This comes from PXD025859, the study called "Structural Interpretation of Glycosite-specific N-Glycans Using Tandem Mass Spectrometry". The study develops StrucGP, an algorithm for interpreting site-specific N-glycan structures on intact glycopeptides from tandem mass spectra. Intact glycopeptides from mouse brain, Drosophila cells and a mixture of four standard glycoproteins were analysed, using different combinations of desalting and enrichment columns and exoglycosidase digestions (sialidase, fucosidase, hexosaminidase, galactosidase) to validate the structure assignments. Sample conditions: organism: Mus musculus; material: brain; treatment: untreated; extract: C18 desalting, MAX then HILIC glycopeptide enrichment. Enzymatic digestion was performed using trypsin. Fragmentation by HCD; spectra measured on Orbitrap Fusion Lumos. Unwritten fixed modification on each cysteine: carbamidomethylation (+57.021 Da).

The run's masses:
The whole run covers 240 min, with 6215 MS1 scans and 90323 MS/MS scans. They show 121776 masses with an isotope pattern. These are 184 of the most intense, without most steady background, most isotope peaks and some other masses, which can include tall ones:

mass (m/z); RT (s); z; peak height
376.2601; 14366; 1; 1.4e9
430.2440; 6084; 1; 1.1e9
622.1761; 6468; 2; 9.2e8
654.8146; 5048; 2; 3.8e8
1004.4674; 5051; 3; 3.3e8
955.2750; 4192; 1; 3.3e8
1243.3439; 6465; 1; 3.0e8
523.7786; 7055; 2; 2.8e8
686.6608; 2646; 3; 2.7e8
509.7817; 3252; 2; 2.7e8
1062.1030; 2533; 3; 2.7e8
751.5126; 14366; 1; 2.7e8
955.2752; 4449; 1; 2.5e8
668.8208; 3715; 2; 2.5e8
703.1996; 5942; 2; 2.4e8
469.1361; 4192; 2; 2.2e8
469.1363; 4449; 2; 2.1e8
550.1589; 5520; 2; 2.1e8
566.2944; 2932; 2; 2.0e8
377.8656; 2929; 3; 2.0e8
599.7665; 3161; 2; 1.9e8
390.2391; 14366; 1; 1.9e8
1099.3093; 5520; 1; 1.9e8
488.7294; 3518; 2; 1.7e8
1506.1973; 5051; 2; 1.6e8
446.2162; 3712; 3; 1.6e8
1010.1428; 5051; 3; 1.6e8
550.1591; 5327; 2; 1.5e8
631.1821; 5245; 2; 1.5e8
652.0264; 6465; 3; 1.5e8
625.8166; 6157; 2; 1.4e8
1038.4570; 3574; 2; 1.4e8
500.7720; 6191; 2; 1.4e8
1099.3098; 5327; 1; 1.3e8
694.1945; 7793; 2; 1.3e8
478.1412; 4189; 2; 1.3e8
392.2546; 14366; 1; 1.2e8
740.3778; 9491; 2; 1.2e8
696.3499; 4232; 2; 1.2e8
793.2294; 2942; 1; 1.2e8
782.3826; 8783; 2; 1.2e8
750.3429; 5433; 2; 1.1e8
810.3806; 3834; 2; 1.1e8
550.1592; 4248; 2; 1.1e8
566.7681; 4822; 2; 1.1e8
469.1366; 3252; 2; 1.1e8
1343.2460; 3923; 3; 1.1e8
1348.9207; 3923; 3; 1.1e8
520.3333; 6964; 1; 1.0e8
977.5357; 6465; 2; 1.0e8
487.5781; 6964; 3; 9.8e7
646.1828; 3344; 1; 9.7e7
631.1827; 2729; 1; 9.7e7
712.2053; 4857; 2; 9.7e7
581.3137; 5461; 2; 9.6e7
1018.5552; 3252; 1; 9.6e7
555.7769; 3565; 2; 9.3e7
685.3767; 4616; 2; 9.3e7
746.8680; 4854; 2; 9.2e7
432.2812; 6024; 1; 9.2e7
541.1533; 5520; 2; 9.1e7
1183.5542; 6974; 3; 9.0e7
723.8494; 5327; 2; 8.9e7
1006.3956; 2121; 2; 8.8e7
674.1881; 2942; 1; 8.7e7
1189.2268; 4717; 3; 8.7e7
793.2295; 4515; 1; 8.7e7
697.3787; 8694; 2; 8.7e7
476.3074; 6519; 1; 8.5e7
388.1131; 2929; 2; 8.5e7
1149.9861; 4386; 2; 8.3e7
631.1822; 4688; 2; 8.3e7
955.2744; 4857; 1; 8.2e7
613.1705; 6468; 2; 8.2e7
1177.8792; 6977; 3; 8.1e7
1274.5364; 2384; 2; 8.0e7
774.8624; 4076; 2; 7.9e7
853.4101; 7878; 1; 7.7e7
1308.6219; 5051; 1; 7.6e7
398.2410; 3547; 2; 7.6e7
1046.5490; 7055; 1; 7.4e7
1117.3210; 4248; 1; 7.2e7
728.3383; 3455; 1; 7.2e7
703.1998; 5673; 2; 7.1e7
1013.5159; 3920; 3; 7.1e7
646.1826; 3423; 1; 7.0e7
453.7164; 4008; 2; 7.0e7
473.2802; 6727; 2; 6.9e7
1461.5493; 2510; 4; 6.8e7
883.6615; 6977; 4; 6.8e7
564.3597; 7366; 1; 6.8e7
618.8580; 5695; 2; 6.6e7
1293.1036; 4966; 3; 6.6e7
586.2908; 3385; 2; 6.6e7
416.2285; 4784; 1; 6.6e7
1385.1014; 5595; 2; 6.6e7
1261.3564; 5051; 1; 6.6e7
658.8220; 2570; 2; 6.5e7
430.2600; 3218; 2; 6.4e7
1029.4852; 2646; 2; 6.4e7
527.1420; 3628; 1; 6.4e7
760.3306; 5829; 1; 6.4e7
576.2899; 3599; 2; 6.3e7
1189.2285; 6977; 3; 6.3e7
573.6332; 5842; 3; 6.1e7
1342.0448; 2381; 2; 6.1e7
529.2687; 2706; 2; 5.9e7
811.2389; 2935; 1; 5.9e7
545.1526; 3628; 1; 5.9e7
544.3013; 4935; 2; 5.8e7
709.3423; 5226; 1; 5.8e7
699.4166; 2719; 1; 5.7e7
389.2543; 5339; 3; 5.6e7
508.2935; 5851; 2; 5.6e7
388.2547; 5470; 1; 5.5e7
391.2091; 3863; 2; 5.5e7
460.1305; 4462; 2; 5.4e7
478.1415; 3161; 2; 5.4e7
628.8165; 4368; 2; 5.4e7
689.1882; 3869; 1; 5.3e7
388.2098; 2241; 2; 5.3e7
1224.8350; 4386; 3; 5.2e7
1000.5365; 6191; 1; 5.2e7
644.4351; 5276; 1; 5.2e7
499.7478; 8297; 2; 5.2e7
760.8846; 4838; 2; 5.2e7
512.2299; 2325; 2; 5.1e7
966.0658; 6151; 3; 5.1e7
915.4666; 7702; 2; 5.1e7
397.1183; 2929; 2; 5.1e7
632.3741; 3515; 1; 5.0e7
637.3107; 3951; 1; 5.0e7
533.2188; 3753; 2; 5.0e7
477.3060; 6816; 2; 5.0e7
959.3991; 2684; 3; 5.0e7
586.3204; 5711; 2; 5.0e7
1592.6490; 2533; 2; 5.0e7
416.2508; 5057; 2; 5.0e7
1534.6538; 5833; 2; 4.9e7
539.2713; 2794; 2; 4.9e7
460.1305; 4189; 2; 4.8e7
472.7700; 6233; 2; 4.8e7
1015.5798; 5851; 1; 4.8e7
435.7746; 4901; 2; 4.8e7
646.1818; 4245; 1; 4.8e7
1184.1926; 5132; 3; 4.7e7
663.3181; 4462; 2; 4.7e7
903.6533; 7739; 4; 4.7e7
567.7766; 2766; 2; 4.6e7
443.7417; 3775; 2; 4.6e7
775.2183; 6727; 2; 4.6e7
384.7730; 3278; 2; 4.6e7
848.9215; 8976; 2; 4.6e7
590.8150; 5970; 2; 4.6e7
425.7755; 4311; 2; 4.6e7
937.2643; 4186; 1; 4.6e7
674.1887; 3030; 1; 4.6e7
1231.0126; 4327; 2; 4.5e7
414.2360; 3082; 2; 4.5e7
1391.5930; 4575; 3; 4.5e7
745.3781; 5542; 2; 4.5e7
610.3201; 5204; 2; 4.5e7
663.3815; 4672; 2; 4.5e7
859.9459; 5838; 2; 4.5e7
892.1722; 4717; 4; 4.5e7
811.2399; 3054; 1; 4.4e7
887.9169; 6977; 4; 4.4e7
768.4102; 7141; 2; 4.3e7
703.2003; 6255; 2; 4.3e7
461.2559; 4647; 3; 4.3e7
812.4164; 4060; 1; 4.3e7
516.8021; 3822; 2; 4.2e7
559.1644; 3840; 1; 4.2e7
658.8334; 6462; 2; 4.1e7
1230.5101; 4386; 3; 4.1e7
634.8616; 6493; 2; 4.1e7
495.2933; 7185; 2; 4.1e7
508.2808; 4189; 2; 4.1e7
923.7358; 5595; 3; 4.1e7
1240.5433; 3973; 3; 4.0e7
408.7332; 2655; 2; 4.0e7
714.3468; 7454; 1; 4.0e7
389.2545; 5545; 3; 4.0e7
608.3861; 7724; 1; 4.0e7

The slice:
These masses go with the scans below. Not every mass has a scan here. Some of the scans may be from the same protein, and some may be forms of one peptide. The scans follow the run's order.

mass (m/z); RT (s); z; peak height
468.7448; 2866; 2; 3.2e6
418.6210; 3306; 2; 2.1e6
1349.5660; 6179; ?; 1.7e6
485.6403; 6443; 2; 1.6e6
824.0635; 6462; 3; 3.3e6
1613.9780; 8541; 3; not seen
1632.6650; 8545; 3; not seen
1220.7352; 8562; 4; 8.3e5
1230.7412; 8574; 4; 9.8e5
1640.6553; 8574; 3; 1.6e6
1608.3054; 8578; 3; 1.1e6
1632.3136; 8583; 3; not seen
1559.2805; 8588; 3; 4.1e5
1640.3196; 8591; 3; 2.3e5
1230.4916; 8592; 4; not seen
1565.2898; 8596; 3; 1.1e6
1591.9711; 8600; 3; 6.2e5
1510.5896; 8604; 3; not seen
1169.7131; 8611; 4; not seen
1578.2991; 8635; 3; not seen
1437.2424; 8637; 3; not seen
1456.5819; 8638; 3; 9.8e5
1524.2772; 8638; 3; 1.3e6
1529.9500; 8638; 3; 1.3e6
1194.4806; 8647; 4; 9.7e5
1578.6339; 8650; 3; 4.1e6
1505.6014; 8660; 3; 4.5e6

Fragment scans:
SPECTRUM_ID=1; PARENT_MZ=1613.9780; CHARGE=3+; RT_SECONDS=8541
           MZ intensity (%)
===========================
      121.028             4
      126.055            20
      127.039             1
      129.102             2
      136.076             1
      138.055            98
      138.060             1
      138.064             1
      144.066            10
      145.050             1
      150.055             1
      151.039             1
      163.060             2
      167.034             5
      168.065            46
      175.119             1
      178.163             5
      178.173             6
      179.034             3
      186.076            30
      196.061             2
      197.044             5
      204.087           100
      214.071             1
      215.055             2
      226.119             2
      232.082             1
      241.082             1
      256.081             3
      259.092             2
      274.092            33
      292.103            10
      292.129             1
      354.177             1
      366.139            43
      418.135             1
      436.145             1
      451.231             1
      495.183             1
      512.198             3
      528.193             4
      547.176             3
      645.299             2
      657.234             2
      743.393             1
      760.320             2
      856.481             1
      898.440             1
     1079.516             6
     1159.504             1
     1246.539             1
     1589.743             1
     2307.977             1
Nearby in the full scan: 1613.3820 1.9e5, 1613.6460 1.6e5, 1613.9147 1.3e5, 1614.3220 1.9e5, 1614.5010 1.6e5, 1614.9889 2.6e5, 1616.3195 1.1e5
Call: unassigned

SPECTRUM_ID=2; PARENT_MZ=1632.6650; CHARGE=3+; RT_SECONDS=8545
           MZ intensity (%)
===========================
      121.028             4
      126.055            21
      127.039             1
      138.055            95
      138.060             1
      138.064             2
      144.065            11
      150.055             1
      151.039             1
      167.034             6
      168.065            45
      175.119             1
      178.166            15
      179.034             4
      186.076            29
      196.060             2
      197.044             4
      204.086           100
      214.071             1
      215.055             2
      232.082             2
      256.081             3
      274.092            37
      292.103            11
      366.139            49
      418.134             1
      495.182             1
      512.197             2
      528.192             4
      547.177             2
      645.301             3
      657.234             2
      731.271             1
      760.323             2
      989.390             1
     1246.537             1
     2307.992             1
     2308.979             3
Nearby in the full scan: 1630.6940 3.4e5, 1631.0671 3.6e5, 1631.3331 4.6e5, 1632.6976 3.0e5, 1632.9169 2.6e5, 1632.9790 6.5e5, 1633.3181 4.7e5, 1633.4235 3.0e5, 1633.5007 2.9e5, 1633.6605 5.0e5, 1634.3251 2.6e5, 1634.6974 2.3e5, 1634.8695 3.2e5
Call: not identified

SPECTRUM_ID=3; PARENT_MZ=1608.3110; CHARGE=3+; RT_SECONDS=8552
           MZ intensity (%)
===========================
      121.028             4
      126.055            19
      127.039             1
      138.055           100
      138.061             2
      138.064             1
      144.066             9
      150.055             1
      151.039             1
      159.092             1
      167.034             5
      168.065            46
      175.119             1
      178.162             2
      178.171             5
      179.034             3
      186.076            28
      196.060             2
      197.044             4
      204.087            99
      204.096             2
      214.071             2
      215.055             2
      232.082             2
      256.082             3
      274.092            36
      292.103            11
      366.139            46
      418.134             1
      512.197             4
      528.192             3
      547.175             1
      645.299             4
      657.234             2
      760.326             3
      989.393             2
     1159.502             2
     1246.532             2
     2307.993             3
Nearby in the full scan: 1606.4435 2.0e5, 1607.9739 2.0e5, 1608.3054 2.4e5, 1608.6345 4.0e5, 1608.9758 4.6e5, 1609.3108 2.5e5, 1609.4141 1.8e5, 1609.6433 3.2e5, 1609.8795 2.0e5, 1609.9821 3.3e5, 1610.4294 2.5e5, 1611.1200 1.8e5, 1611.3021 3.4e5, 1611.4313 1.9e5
Call: not identified

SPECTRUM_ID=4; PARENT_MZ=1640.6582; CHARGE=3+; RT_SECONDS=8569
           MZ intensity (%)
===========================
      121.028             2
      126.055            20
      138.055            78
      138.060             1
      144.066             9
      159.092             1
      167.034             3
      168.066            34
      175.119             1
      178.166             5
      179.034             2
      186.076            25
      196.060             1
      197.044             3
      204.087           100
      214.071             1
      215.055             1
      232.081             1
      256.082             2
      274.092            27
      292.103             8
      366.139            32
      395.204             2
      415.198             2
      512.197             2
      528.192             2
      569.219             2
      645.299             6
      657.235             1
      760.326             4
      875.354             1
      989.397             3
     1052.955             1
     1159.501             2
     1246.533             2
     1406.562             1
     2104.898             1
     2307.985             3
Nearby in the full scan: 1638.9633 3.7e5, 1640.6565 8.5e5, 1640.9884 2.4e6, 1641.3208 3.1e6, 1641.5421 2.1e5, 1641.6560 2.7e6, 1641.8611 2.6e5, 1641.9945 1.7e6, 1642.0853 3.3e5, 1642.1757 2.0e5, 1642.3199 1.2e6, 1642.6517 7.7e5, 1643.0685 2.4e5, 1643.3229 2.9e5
Call: LDWLGNCSGLNDDSYGYR, glycosylated (about 2815 Da of glycan, composition uncertain) [0.90]
Explained peaks: y1+ = 175.12, y3+ = 395.20, y5+ = 645.30, y6+ = 760.33, y7+ = 875.35, y8+ = 989.40, y10+ = 1159.50, y11+ = 1246.53, y12+ = 1406.56, b3+ = 415.20, HexNAc fragment = 138.06, HexNAc fragment = 144.07, HexNAc-2H2O = 168.07, HexNAc-H2O = 186.08, HexNAc = 204.09, NeuAc-H2O = 274.09, NeuAc = 292.10, HexHexNAc = 366.14, HexHexNAcFuc = 512.20, Hex2HexNAc = 528.19, HexHexNAcNeuAc = 657.24, Y0++ = 1052.96, Y0+ = 2104.90, Y1+ = 2307.99, immonium W = 159.09

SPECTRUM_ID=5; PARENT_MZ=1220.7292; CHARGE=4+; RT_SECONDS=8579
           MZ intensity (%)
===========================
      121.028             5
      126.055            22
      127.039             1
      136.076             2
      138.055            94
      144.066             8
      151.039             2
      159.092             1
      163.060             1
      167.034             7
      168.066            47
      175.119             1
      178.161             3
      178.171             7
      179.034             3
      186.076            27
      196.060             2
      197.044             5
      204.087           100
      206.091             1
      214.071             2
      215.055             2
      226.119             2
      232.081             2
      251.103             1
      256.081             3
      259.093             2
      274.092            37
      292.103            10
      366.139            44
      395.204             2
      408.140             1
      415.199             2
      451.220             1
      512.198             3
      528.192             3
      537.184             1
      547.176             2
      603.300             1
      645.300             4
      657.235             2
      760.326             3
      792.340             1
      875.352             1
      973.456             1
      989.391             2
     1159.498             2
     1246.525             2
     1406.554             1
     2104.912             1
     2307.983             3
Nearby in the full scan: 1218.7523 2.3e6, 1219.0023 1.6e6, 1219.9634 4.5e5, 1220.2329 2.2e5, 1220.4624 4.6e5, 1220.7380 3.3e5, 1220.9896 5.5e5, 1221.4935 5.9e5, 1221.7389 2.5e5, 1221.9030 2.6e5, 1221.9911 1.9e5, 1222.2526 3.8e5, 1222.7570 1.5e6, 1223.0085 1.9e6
Call: LDWLGNCSGLNDDSYGYR carrying about 2774 Da of N-glycan of unsettled composition, taking the precursor as the M+1 isotope peak [0.90]
Explained peaks: y1+ = 175.12, y3+ = 395.20, y5+ = 645.30, y6+ = 760.33, y7+ = 875.35, y8+ = 989.39, y10+ = 1159.50, y11+ = 1246.53, y12+ = 1406.55, b3+ = 415.20, HexNAc fragment = 138.06, HexNAc fragment = 144.07, HexNAc-2H2O = 168.07, HexNAc-H2O = 186.08, HexNAc = 204.09, NeuAc-H2O = 274.09, NeuAc = 292.10, HexHexNAc = 366.14, HexHexNAcFuc = 512.20, Hex2HexNAc = 528.19, HexHexNAcNeuAc = 657.24, Y0+ = 2104.91, Y1+ = 2307.98, internal SY = 251.10, immonium Y = 136.08, immonium W = 159.09

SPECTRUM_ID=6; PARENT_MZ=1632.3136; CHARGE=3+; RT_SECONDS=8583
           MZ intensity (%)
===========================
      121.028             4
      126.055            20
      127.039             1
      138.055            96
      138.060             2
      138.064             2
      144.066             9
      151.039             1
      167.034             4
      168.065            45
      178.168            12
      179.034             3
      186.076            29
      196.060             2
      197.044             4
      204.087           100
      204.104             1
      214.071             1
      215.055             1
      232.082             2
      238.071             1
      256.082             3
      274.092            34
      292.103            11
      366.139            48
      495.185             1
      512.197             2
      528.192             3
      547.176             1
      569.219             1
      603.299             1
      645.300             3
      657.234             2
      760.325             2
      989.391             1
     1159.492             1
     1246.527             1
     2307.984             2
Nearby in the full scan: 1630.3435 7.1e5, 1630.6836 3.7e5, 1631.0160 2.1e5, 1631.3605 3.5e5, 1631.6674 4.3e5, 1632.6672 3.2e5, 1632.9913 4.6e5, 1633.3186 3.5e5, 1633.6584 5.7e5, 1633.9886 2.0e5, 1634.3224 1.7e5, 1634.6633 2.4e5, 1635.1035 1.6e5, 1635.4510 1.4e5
Call: no confident match

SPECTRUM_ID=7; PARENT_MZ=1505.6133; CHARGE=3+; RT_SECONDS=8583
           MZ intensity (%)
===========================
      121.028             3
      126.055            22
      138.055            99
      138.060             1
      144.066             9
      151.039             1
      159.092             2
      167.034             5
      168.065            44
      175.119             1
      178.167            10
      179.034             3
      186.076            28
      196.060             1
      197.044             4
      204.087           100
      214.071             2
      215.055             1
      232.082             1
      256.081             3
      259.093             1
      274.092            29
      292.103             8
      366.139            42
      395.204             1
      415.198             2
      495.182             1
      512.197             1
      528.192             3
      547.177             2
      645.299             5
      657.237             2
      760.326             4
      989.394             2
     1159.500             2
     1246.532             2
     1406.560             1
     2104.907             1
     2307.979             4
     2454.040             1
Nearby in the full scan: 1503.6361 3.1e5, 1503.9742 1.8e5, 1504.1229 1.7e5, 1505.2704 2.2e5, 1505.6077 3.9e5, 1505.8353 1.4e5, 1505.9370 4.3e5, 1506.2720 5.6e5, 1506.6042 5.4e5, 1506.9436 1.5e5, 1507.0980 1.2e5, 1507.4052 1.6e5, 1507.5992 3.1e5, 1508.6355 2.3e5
Call: LDWLGNCSGLNDDSYGYR with an N-glycan of about 2409 Da, composition not settled, taking the precursor as the M+1 isotope peak [0.90]
Explained peaks: y1+ = 175.12, y3+ = 395.20, y5+ = 645.30, y6+ = 760.33, y8+ = 989.39, y10+ = 1159.50, y11+ = 1246.53, y12+ = 1406.56, b3+ = 415.20, HexNAc fragment = 138.06, HexNAc fragment = 144.07, HexNAc-2H2O = 168.07, HexNAc-H2O = 186.08, HexNAc = 204.09, NeuAc-H2O = 274.09, NeuAc = 292.10, HexHexNAc = 366.14, HexHexNAcFuc = 512.20, Hex2HexNAc = 528.19, HexHexNAcNeuAc = 657.24, Y0+ = 2104.91, Y1+ = 2307.98, Y1+Fuc+ = 2454.04, immonium W = 159.09

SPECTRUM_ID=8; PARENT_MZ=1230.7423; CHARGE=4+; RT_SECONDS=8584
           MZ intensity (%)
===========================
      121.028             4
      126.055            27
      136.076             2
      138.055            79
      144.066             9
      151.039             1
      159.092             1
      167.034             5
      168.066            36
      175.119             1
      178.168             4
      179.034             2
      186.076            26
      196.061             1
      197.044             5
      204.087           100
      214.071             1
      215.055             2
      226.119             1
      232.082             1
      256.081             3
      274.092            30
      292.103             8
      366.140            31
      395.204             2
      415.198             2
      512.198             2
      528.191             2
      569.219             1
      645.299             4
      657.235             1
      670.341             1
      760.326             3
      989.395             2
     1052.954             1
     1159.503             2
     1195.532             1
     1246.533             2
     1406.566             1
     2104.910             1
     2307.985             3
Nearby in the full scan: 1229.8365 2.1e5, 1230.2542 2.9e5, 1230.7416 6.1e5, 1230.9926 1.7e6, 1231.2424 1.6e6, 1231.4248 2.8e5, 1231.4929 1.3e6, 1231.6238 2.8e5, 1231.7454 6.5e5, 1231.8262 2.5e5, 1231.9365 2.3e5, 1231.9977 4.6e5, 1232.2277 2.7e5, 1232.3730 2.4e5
Call: LDWLGNCSGLNDDSYGYR with an N-glycan of about 2815 Da, composition not settled [0.90]
Explained peaks: y1+ = 175.12, y3+ = 395.20, y5+ = 645.30, y6+ = 760.33, y8+ = 989.40, y10+ = 1159.50, y11+ = 1246.53, y12+ = 1406.57, b3+ = 415.20, HexNAc fragment = 138.06, HexNAc fragment = 144.07, HexNAc-2H2O = 168.07, HexNAc-H2O = 186.08, HexNAc = 204.09, NeuAc-H2O = 274.09, NeuAc = 292.10, HexHexNAc = 366.14, HexHexNAcFuc = 512.20, Hex2HexNAc = 528.19, HexHexNAcNeuAc = 657.24, Y0++ = 1052.95, Y0+ = 2104.91, Y1+ = 2307.99, immonium Y = 136.08, immonium W = 159.09

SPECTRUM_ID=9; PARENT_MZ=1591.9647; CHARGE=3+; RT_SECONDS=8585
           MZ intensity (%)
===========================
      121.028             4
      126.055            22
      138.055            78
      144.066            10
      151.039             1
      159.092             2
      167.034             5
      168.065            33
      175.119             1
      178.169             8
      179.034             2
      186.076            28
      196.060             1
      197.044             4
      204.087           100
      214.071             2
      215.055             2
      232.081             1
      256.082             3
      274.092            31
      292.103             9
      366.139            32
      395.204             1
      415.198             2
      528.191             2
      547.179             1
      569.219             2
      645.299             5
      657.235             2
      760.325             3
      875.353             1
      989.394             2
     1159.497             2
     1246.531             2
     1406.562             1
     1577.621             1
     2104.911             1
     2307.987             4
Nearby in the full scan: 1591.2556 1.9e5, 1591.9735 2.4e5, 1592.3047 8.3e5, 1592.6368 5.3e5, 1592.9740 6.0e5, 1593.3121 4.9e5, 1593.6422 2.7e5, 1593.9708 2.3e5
Call: LDWLGNCSGLNDDSYGYR, glycosylated (about 2669 Da of glycan, composition uncertain) [0.90]
Explained peaks: y1+ = 175.12, y3+ = 395.20, y5+ = 645.30, y6+ = 760.33, y7+ = 875.35, y8+ = 989.39, y10+ = 1159.50, y11+ = 1246.53, y12+ = 1406.56, y14+ = 1577.62, b3+ = 415.20, HexNAc fragment = 138.06, HexNAc fragment = 144.07, HexNAc-2H2O = 168.07, HexNAc-H2O = 186.08, HexNAc = 204.09, NeuAc-H2O = 274.09, NeuAc = 292.10, HexHexNAc = 366.14, Hex2HexNAc = 528.19, HexHexNAcNeuAc = 657.24, Y0+ = 2104.91, Y1+ = 2307.99, immonium W = 159.09

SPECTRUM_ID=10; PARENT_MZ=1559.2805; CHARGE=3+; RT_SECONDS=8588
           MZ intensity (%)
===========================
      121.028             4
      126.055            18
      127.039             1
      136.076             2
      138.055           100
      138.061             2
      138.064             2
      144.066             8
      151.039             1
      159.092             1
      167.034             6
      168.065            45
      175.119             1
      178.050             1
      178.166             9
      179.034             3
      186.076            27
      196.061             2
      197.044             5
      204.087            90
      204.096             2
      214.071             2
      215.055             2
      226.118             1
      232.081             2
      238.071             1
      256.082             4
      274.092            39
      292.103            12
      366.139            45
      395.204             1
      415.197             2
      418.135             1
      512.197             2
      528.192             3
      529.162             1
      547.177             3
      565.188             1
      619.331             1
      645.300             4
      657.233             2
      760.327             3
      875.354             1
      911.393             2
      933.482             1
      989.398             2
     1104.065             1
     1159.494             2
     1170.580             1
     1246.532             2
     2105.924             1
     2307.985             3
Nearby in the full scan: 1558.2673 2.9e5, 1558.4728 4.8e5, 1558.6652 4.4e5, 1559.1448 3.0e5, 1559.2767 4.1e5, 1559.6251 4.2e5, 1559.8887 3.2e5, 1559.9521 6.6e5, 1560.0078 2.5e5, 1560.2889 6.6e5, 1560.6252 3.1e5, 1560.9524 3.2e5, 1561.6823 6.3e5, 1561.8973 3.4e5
Call: none found

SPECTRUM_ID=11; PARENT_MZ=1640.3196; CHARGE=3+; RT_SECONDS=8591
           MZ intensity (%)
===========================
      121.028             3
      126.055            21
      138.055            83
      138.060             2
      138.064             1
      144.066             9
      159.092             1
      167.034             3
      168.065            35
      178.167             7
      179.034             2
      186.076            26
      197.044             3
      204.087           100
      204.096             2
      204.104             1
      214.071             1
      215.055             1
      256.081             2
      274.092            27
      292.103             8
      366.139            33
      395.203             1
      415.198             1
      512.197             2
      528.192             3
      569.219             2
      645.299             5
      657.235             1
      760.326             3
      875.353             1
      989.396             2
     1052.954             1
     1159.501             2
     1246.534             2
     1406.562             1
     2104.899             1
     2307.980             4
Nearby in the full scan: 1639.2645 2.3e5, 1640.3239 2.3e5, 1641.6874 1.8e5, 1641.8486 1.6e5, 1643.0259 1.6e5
Call: LDWLGNCSGLNDDSYGYR plus an N-glycan near 2814 Da; its composition is open [0.90]
Explained peaks: y3+ = 395.20, y5+ = 645.30, y6+ = 760.33, y7+ = 875.35, y8+ = 989.40, y10+ = 1159.50, y11+ = 1246.53, y12+ = 1406.56, b3+ = 415.20, HexNAc fragment = 138.06, HexNAc fragment = 144.07, HexNAc-2H2O = 168.07, HexNAc-H2O = 186.08, HexNAc = 204.09, NeuAc-H2O = 274.09, NeuAc = 292.10, HexHexNAc = 366.14, Hex2HexNAc = 528.19, HexHexNAcNeuAc = 657.24, Y0++ = 1052.95, Y0+ = 2104.90, Y1+ = 2307.98, immonium W = 159.09

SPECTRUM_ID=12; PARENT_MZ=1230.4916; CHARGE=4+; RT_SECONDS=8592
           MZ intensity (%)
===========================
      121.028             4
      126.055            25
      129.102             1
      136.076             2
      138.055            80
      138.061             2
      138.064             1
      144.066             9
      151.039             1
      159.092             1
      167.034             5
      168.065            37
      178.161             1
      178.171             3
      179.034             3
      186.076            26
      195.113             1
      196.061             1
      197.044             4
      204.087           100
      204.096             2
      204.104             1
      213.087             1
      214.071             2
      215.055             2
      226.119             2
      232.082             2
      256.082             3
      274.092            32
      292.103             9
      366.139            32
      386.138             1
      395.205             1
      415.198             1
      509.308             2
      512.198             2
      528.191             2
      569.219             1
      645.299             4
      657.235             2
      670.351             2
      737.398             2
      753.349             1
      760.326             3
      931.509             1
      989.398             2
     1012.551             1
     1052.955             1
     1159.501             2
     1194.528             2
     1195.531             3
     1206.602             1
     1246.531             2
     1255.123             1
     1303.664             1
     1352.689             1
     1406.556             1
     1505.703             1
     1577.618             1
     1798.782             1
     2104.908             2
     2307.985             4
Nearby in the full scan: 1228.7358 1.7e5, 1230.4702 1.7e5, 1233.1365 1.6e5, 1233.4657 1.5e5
Call: LDWLGNCSGLNDDSYGYR with an N-glycan of about 2814 Da, composition not settled [0.90]
Explained peaks: y3+ = 395.21, y5+ = 645.30, y6+ = 760.33, y8+ = 989.40, y10+ = 1159.50, y11+ = 1246.53, y12+ = 1406.56, y14+ = 1577.62, b3+ = 415.20, HexNAc fragment = 138.06, HexNAc fragment = 144.07, HexNAc-2H2O = 168.07, HexNAc-H2O = 186.08, HexNAc = 204.09, NeuAc-H2O = 274.09, NeuAc = 292.10, HexHexNAc = 366.14, Hex2HexNAc = 528.19, HexHexNAcNeuAc = 657.24, Y0++ = 1052.96, Y0+ = 2104.91, Y1+ = 2307.99, immonium Y = 136.08, immonium W = 159.09

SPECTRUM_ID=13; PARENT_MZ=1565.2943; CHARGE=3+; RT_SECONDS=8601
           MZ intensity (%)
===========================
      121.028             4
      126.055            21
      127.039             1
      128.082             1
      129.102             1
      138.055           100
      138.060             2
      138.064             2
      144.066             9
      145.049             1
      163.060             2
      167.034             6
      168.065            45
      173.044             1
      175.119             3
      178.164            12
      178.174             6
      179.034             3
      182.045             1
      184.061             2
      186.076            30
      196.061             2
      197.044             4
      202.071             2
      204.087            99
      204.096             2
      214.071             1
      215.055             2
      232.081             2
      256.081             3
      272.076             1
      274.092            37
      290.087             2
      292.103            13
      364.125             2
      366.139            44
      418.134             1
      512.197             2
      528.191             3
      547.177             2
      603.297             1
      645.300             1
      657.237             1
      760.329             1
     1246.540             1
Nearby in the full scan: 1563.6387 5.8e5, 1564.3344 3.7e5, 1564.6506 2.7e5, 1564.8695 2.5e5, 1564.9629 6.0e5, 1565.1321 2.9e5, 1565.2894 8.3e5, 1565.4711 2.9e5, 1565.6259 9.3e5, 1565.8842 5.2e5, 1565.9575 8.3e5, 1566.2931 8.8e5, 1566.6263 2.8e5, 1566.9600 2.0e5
Call: no confident match

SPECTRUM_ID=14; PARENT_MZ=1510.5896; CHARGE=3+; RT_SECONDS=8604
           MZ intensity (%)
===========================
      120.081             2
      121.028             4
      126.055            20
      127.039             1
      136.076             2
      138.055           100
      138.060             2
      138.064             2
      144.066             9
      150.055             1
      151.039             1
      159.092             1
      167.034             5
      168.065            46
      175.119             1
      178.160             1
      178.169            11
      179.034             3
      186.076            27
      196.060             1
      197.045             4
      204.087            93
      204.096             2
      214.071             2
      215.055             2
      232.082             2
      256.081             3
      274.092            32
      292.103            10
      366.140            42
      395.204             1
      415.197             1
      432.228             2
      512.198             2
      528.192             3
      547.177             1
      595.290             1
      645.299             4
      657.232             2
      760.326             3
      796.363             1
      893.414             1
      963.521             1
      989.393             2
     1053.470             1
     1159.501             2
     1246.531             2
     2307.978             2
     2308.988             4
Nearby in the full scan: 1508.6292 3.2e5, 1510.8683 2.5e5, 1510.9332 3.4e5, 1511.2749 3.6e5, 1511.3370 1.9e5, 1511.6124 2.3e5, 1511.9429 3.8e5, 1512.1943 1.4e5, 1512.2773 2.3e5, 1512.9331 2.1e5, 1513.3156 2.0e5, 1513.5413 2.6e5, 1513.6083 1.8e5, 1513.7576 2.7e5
Call: unknown

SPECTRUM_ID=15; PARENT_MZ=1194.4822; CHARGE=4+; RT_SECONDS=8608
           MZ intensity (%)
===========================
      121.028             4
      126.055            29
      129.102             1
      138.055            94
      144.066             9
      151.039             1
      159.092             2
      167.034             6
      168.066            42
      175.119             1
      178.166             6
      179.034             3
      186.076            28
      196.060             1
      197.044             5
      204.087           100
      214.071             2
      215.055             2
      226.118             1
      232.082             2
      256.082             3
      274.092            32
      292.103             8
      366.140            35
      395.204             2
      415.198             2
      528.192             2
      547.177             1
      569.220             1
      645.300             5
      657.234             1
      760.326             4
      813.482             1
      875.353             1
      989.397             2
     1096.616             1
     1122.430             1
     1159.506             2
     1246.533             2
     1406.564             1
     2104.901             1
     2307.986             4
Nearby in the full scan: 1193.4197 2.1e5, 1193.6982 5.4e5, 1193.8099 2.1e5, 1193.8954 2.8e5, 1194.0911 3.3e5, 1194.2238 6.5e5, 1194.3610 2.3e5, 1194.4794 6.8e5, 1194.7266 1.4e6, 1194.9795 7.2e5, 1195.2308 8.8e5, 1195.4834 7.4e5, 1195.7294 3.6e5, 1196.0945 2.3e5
Call: LDWLGNCSGLNDDSYGYR with an N-glycan of about 2670 Da, composition not settled [0.90]
Explained peaks: y1+ = 175.12, y3+ = 395.20, y5+ = 645.30, y6+ = 760.33, y7+ = 875.35, y8+ = 989.40, y10+ = 1159.51, y11+ = 1246.53, y12+ = 1406.56, b3+ = 415.20, HexNAc fragment = 138.06, HexNAc fragment = 144.07, HexNAc-2H2O = 168.07, HexNAc-H2O = 186.08, HexNAc = 204.09, HexHexNAc = 366.14, Hex2HexNAc = 528.19, Y0+ = 2104.90, Y1+ = 2307.99, immonium W = 159.09

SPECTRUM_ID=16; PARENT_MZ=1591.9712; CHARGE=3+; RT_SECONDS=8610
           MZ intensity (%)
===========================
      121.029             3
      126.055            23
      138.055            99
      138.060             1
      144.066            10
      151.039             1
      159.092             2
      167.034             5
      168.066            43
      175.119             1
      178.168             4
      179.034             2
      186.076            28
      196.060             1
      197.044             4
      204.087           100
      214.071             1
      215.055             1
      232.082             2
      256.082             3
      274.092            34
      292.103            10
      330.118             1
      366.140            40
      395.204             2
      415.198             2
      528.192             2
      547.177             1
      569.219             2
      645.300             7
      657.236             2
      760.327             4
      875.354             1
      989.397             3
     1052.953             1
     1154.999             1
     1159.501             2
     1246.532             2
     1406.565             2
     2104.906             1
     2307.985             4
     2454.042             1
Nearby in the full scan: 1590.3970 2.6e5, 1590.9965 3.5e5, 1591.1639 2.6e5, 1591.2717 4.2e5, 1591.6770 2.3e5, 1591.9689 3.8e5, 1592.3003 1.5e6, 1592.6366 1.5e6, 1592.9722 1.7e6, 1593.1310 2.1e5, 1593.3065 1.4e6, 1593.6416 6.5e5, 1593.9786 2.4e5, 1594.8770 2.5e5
Call: LDWLGN(HexNAc7Hex5Fuc1NeuAc1)CSGLNDDSYGYR [0.90]
Explained peaks: y1+ = 175.12, y3+ = 395.20, y5+ = 645.30, y6+ = 760.33, y7+ = 875.35, y8+ = 989.40, y10+ = 1159.50, y11+ = 1246.53, y12+ = 1406.57, b3+ = 415.20, HexNAc fragment = 138.06, HexNAc fragment = 144.07, HexNAc-2H2O = 168.07, HexNAc-H2O = 186.08, HexNAc = 204.09, NeuAc-H2O = 274.09, NeuAc = 292.10, HexHexNAc = 366.14, Hex2HexNAc = 528.19, HexHexNAcNeuAc = 657.24, Y0++ = 1052.95, Y0+ = 2104.91, Y1+ = 2307.99, Y1+Fuc+ = 2454.04, immonium W = 159.09

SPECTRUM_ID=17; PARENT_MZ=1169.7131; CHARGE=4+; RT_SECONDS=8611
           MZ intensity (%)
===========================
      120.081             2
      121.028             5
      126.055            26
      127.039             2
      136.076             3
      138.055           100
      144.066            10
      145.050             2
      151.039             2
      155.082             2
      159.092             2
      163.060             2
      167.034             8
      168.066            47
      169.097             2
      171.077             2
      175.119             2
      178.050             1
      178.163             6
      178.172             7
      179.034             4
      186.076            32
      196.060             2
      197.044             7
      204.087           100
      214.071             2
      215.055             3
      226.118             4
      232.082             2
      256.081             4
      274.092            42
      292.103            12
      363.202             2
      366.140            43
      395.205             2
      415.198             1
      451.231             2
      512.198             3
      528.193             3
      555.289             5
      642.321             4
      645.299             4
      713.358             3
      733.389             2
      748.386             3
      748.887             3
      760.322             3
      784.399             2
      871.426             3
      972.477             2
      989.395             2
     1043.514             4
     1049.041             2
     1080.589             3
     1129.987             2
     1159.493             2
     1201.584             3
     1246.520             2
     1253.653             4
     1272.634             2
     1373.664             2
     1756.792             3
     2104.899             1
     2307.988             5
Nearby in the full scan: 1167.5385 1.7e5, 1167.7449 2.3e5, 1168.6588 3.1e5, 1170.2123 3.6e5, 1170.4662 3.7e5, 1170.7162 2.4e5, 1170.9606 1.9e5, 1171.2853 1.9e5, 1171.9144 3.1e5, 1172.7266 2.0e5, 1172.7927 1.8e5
Call: LDWLGNCSGLNDDSYGYR, glycosylated (about 2571 Da of glycan, composition uncertain) [0.90]
Explained peaks: y1+ = 175.12, y3+ = 395.21, y5+ = 645.30, y6+ = 760.32, y8+ = 989.40, y10+ = 1159.49, y11+ = 1246.52, b3+ = 415.20, HexNAc fragment = 138.06, HexNAc fragment = 144.07, HexNAc-2H2O = 168.07, HexNAc-H2O = 186.08, HexNAc = 204.09, NeuAc-H2O = 274.09, NeuAc = 292.10, HexHexNAc = 366.14, HexHexNAcFuc = 512.20, Hex2HexNAc = 528.19, Y0+ = 2104.90, Y1+ = 2307.99, immonium Y = 136.08, immonium W = 159.09

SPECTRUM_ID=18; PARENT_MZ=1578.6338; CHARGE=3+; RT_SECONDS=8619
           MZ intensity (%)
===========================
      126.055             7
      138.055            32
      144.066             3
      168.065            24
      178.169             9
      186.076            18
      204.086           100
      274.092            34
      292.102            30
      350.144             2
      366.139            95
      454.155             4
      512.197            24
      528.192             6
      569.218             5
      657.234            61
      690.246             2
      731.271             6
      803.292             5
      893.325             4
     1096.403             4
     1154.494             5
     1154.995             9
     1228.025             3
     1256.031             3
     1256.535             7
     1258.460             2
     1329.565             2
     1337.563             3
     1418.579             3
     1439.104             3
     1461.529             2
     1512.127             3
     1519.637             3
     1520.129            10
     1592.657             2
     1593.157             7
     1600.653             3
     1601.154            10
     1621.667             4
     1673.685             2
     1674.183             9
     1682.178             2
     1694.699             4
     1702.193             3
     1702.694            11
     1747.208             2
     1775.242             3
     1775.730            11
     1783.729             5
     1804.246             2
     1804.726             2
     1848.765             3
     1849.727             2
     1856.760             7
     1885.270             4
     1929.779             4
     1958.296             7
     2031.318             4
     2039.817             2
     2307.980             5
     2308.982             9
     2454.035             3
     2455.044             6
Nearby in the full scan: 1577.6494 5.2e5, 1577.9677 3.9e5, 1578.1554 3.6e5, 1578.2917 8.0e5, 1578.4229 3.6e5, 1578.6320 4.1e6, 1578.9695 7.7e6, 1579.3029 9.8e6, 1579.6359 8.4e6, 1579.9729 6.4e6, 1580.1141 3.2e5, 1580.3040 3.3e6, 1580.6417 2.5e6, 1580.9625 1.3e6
Call: unidentified

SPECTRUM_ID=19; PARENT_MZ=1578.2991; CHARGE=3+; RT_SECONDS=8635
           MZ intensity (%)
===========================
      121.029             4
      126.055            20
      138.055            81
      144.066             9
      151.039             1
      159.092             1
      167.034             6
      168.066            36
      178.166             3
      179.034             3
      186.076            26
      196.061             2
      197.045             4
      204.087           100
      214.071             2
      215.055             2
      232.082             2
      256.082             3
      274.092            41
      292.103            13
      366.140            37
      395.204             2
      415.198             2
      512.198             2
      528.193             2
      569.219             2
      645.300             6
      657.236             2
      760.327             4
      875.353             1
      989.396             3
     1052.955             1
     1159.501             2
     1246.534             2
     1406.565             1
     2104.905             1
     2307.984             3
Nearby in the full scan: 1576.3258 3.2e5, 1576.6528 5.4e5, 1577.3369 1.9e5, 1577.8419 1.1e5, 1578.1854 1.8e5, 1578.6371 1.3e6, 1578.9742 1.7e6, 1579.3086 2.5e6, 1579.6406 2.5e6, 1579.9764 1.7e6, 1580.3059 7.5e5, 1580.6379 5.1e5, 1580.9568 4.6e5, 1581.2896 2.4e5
Call: LDWLGNCSGLNDDSYGYR with an N-glycan of about 2628 Da, composition not settled [0.90]
Explained peaks: y3+ = 395.20, y5+ = 645.30, y6+ = 760.33, y7+ = 875.35, y8+ = 989.40, y10+ = 1159.50, y11+ = 1246.53, y12+ = 1406.57, b3+ = 415.20, HexNAc fragment = 138.06, HexNAc fragment = 144.07, HexNAc-2H2O = 168.07, HexNAc-H2O = 186.08, HexNAc = 204.09, NeuAc-H2O = 274.09, NeuAc = 292.10, HexHexNAc = 366.14, HexHexNAcFuc = 512.20, Hex2HexNAc = 528.19, HexHexNAcNeuAc = 657.24, Y0++ = 1052.96, Y0+ = 2104.91, Y1+ = 2307.98, immonium W = 159.09

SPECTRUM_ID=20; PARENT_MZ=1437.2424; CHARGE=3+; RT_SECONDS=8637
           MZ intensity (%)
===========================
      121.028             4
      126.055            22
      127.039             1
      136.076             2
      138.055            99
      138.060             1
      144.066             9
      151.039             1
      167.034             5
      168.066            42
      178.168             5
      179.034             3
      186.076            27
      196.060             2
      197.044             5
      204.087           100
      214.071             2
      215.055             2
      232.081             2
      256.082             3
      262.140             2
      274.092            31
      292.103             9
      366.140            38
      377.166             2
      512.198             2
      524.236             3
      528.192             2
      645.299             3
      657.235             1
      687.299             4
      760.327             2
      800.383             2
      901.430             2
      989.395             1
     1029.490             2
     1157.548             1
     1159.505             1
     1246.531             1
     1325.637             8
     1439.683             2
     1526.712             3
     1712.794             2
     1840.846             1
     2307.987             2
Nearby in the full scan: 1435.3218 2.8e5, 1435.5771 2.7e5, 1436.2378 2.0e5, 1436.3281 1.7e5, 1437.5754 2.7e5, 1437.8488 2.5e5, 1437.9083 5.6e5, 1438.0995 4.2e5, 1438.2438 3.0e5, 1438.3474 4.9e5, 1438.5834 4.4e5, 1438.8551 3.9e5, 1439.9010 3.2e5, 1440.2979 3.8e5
Call: no confident match

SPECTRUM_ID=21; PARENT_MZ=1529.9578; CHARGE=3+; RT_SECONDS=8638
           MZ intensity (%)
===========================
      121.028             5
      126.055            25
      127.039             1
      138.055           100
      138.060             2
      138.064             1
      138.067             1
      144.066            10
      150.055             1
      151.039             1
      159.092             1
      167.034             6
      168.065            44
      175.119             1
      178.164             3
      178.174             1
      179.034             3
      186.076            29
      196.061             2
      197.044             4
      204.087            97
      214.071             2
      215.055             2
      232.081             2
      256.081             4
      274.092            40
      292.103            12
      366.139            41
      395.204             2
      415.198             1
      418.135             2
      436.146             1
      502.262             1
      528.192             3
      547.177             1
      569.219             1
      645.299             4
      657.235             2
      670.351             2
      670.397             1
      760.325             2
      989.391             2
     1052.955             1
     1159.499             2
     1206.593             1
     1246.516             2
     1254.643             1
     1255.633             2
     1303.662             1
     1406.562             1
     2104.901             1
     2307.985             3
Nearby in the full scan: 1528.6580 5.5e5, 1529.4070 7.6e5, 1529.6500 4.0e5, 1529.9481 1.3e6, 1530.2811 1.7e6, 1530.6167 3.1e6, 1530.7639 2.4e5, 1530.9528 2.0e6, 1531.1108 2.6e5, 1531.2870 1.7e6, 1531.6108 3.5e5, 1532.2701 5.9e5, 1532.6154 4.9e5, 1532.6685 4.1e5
Call: LDWLGNCSGLNDDSYGYR carrying about 2483 Da of N-glycan of unsettled composition [0.90]
Explained peaks: y1+ = 175.12, y3+ = 395.20, y5+ = 645.30, y6+ = 760.33, y8+ = 989.39, y10+ = 1159.50, y12+ = 1406.56, b3+ = 415.20, HexNAc fragment = 138.06, HexNAc fragment = 144.07, HexNAc-2H2O = 168.07, HexNAc-H2O = 186.08, HexNAc = 204.09, HexHexNAc = 366.14, Hex2HexNAc = 528.19, Y0++ = 1052.96, Y0+ = 2104.90, Y1+ = 2307.99, immonium W = 159.09

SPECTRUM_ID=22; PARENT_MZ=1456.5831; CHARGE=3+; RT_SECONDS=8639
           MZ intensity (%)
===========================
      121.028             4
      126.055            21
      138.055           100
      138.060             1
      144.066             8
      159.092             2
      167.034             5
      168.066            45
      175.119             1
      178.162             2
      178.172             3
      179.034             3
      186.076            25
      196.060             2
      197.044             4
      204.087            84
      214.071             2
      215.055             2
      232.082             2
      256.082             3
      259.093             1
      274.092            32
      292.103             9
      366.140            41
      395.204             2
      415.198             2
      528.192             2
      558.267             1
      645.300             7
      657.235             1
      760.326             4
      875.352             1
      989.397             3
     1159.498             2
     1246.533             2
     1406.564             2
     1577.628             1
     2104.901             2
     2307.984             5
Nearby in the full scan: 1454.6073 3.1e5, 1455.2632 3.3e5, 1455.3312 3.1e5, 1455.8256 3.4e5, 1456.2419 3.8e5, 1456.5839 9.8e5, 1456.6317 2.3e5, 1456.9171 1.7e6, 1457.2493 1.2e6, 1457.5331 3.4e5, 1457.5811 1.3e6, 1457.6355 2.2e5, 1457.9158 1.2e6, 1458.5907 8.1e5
Call: LDWLGNCSGLNDDSYGYR carrying about 2263 Da of N-glycan of unsettled composition [0.90]
Explained peaks: y1+ = 175.12, y3+ = 395.20, y4+ = 558.27, y5+ = 645.30, y6+ = 760.33, y7+ = 875.35, y8+ = 989.40, y10+ = 1159.50, y11+ = 1246.53, y12+ = 1406.56, y14+ = 1577.63, b3+ = 415.20, HexNAc fragment = 138.06, HexNAc fragment = 144.07, HexNAc-2H2O = 168.07, HexNAc-H2O = 186.08, HexNAc = 204.09, NeuAc-H2O = 274.09, NeuAc = 292.10, HexHexNAc = 366.14, Hex2HexNAc = 528.19, HexHexNAcNeuAc = 657.24, Y0+ = 2104.90, Y1+ = 2307.98, immonium W = 159.09

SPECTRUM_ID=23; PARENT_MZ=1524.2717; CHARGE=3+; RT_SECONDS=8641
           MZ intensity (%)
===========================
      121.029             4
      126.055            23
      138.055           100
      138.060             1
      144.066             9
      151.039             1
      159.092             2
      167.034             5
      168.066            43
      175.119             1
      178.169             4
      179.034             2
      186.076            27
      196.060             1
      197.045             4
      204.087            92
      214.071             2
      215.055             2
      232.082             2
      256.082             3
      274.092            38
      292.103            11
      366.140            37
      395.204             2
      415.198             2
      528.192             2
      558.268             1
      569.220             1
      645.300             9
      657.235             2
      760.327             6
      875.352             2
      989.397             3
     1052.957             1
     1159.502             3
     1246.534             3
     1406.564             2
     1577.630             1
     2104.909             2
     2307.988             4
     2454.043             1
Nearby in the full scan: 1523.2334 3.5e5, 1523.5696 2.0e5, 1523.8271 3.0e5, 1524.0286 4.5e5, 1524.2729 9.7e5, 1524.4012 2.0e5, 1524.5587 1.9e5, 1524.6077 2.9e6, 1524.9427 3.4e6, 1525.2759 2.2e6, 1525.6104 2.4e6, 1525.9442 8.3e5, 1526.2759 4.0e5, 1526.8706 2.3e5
Call: LDWLGN(HexNAc6Hex5Fuc1NeuAc1)CSGLNDDSYGYR [0.90]
Explained peaks: y1+ = 175.12, y3+ = 395.20, y4+ = 558.27, y5+ = 645.30, y6+ = 760.33, y7+ = 875.35, y8+ = 989.40, y10+ = 1159.50, y11+ = 1246.53, y12+ = 1406.56, y14+ = 1577.63, b3+ = 415.20, HexNAc fragment = 138.06, HexNAc fragment = 144.07, HexNAc-2H2O = 168.07, HexNAc-H2O = 186.08, HexNAc = 204.09, NeuAc-H2O = 274.09, NeuAc = 292.10, HexHexNAc = 366.14, Hex2HexNAc = 528.19, HexHexNAcNeuAc = 657.24, Y0++ = 1052.96, Y0+ = 2104.91, Y1+ = 2307.99, Y1+Fuc+ = 2454.04, immonium W = 159.09

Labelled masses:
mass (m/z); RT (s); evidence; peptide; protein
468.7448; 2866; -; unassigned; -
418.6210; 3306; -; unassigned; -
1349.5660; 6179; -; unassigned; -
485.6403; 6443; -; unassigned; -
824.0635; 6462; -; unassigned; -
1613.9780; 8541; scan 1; unassigned; -
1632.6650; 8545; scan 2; unassigned; -
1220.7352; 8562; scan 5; LDWLGNCSGLNDDSYGYR plus an N-glycan near 2774 Da; its composition is open, taking the precursor as the M+1 isotope peak; Atp1b1
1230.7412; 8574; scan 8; LDWLGNCSGLNDDSYGYR with an N-glycan of about 2815 Da, composition not settled; Atp1b1
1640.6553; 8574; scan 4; LDWLGNCSGLNDDSYGYR, glycosylated (about 2815 Da of glycan, composition uncertain); Atp1b1
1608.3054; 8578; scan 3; unassigned; -
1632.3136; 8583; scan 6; unassigned; -
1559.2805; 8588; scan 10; unassigned; -
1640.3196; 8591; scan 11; LDWLGNCSGLNDDSYGYR plus an N-glycan near 2814 Da; its composition is open; Atp1b1
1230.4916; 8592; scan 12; LDWLGNCSGLNDDSYGYR, glycosylated (about 2814 Da of glycan, composition uncertain); Atp1b1
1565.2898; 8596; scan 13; unassigned; -
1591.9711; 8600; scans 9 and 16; LDWLGNCSGLNDDSYGYR with an N-glycan of about 2669 Da, composition not settled; Atp1b1
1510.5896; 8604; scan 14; unassigned; -
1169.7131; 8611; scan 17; LDWLGNCSGLNDDSYGYR with an N-glycan of about 2571 Da, composition not settled; Atp1b1
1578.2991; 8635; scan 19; LDWLGNCSGLNDDSYGYR plus an N-glycan near 2628 Da; its composition is open; Atp1b1
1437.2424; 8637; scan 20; unassigned; -
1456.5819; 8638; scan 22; LDWLGNCSGLNDDSYGYR with an N-glycan of about 2263 Da, composition not settled; Atp1b1
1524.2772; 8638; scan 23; LDWLGN(HexNAc6Hex5Fuc1NeuAc1)CSGLNDDSYGYR; Atp1b1
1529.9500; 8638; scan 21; LDWLGNCSGLNDDSYGYR plus an N-glycan near 2483 Da; its composition is open; Atp1b1
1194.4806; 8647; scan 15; LDWLGNCSGLNDDSYGYR with an N-glycan of about 2670 Da, composition not settled; Atp1b1
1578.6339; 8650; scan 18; unassigned; -
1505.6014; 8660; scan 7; LDWLGNCSGLNDDSYGYR, glycosylated (about 2409 Da of glycan, composition uncertain), taking the precursor as the M+1 isotope peak; Atp1b1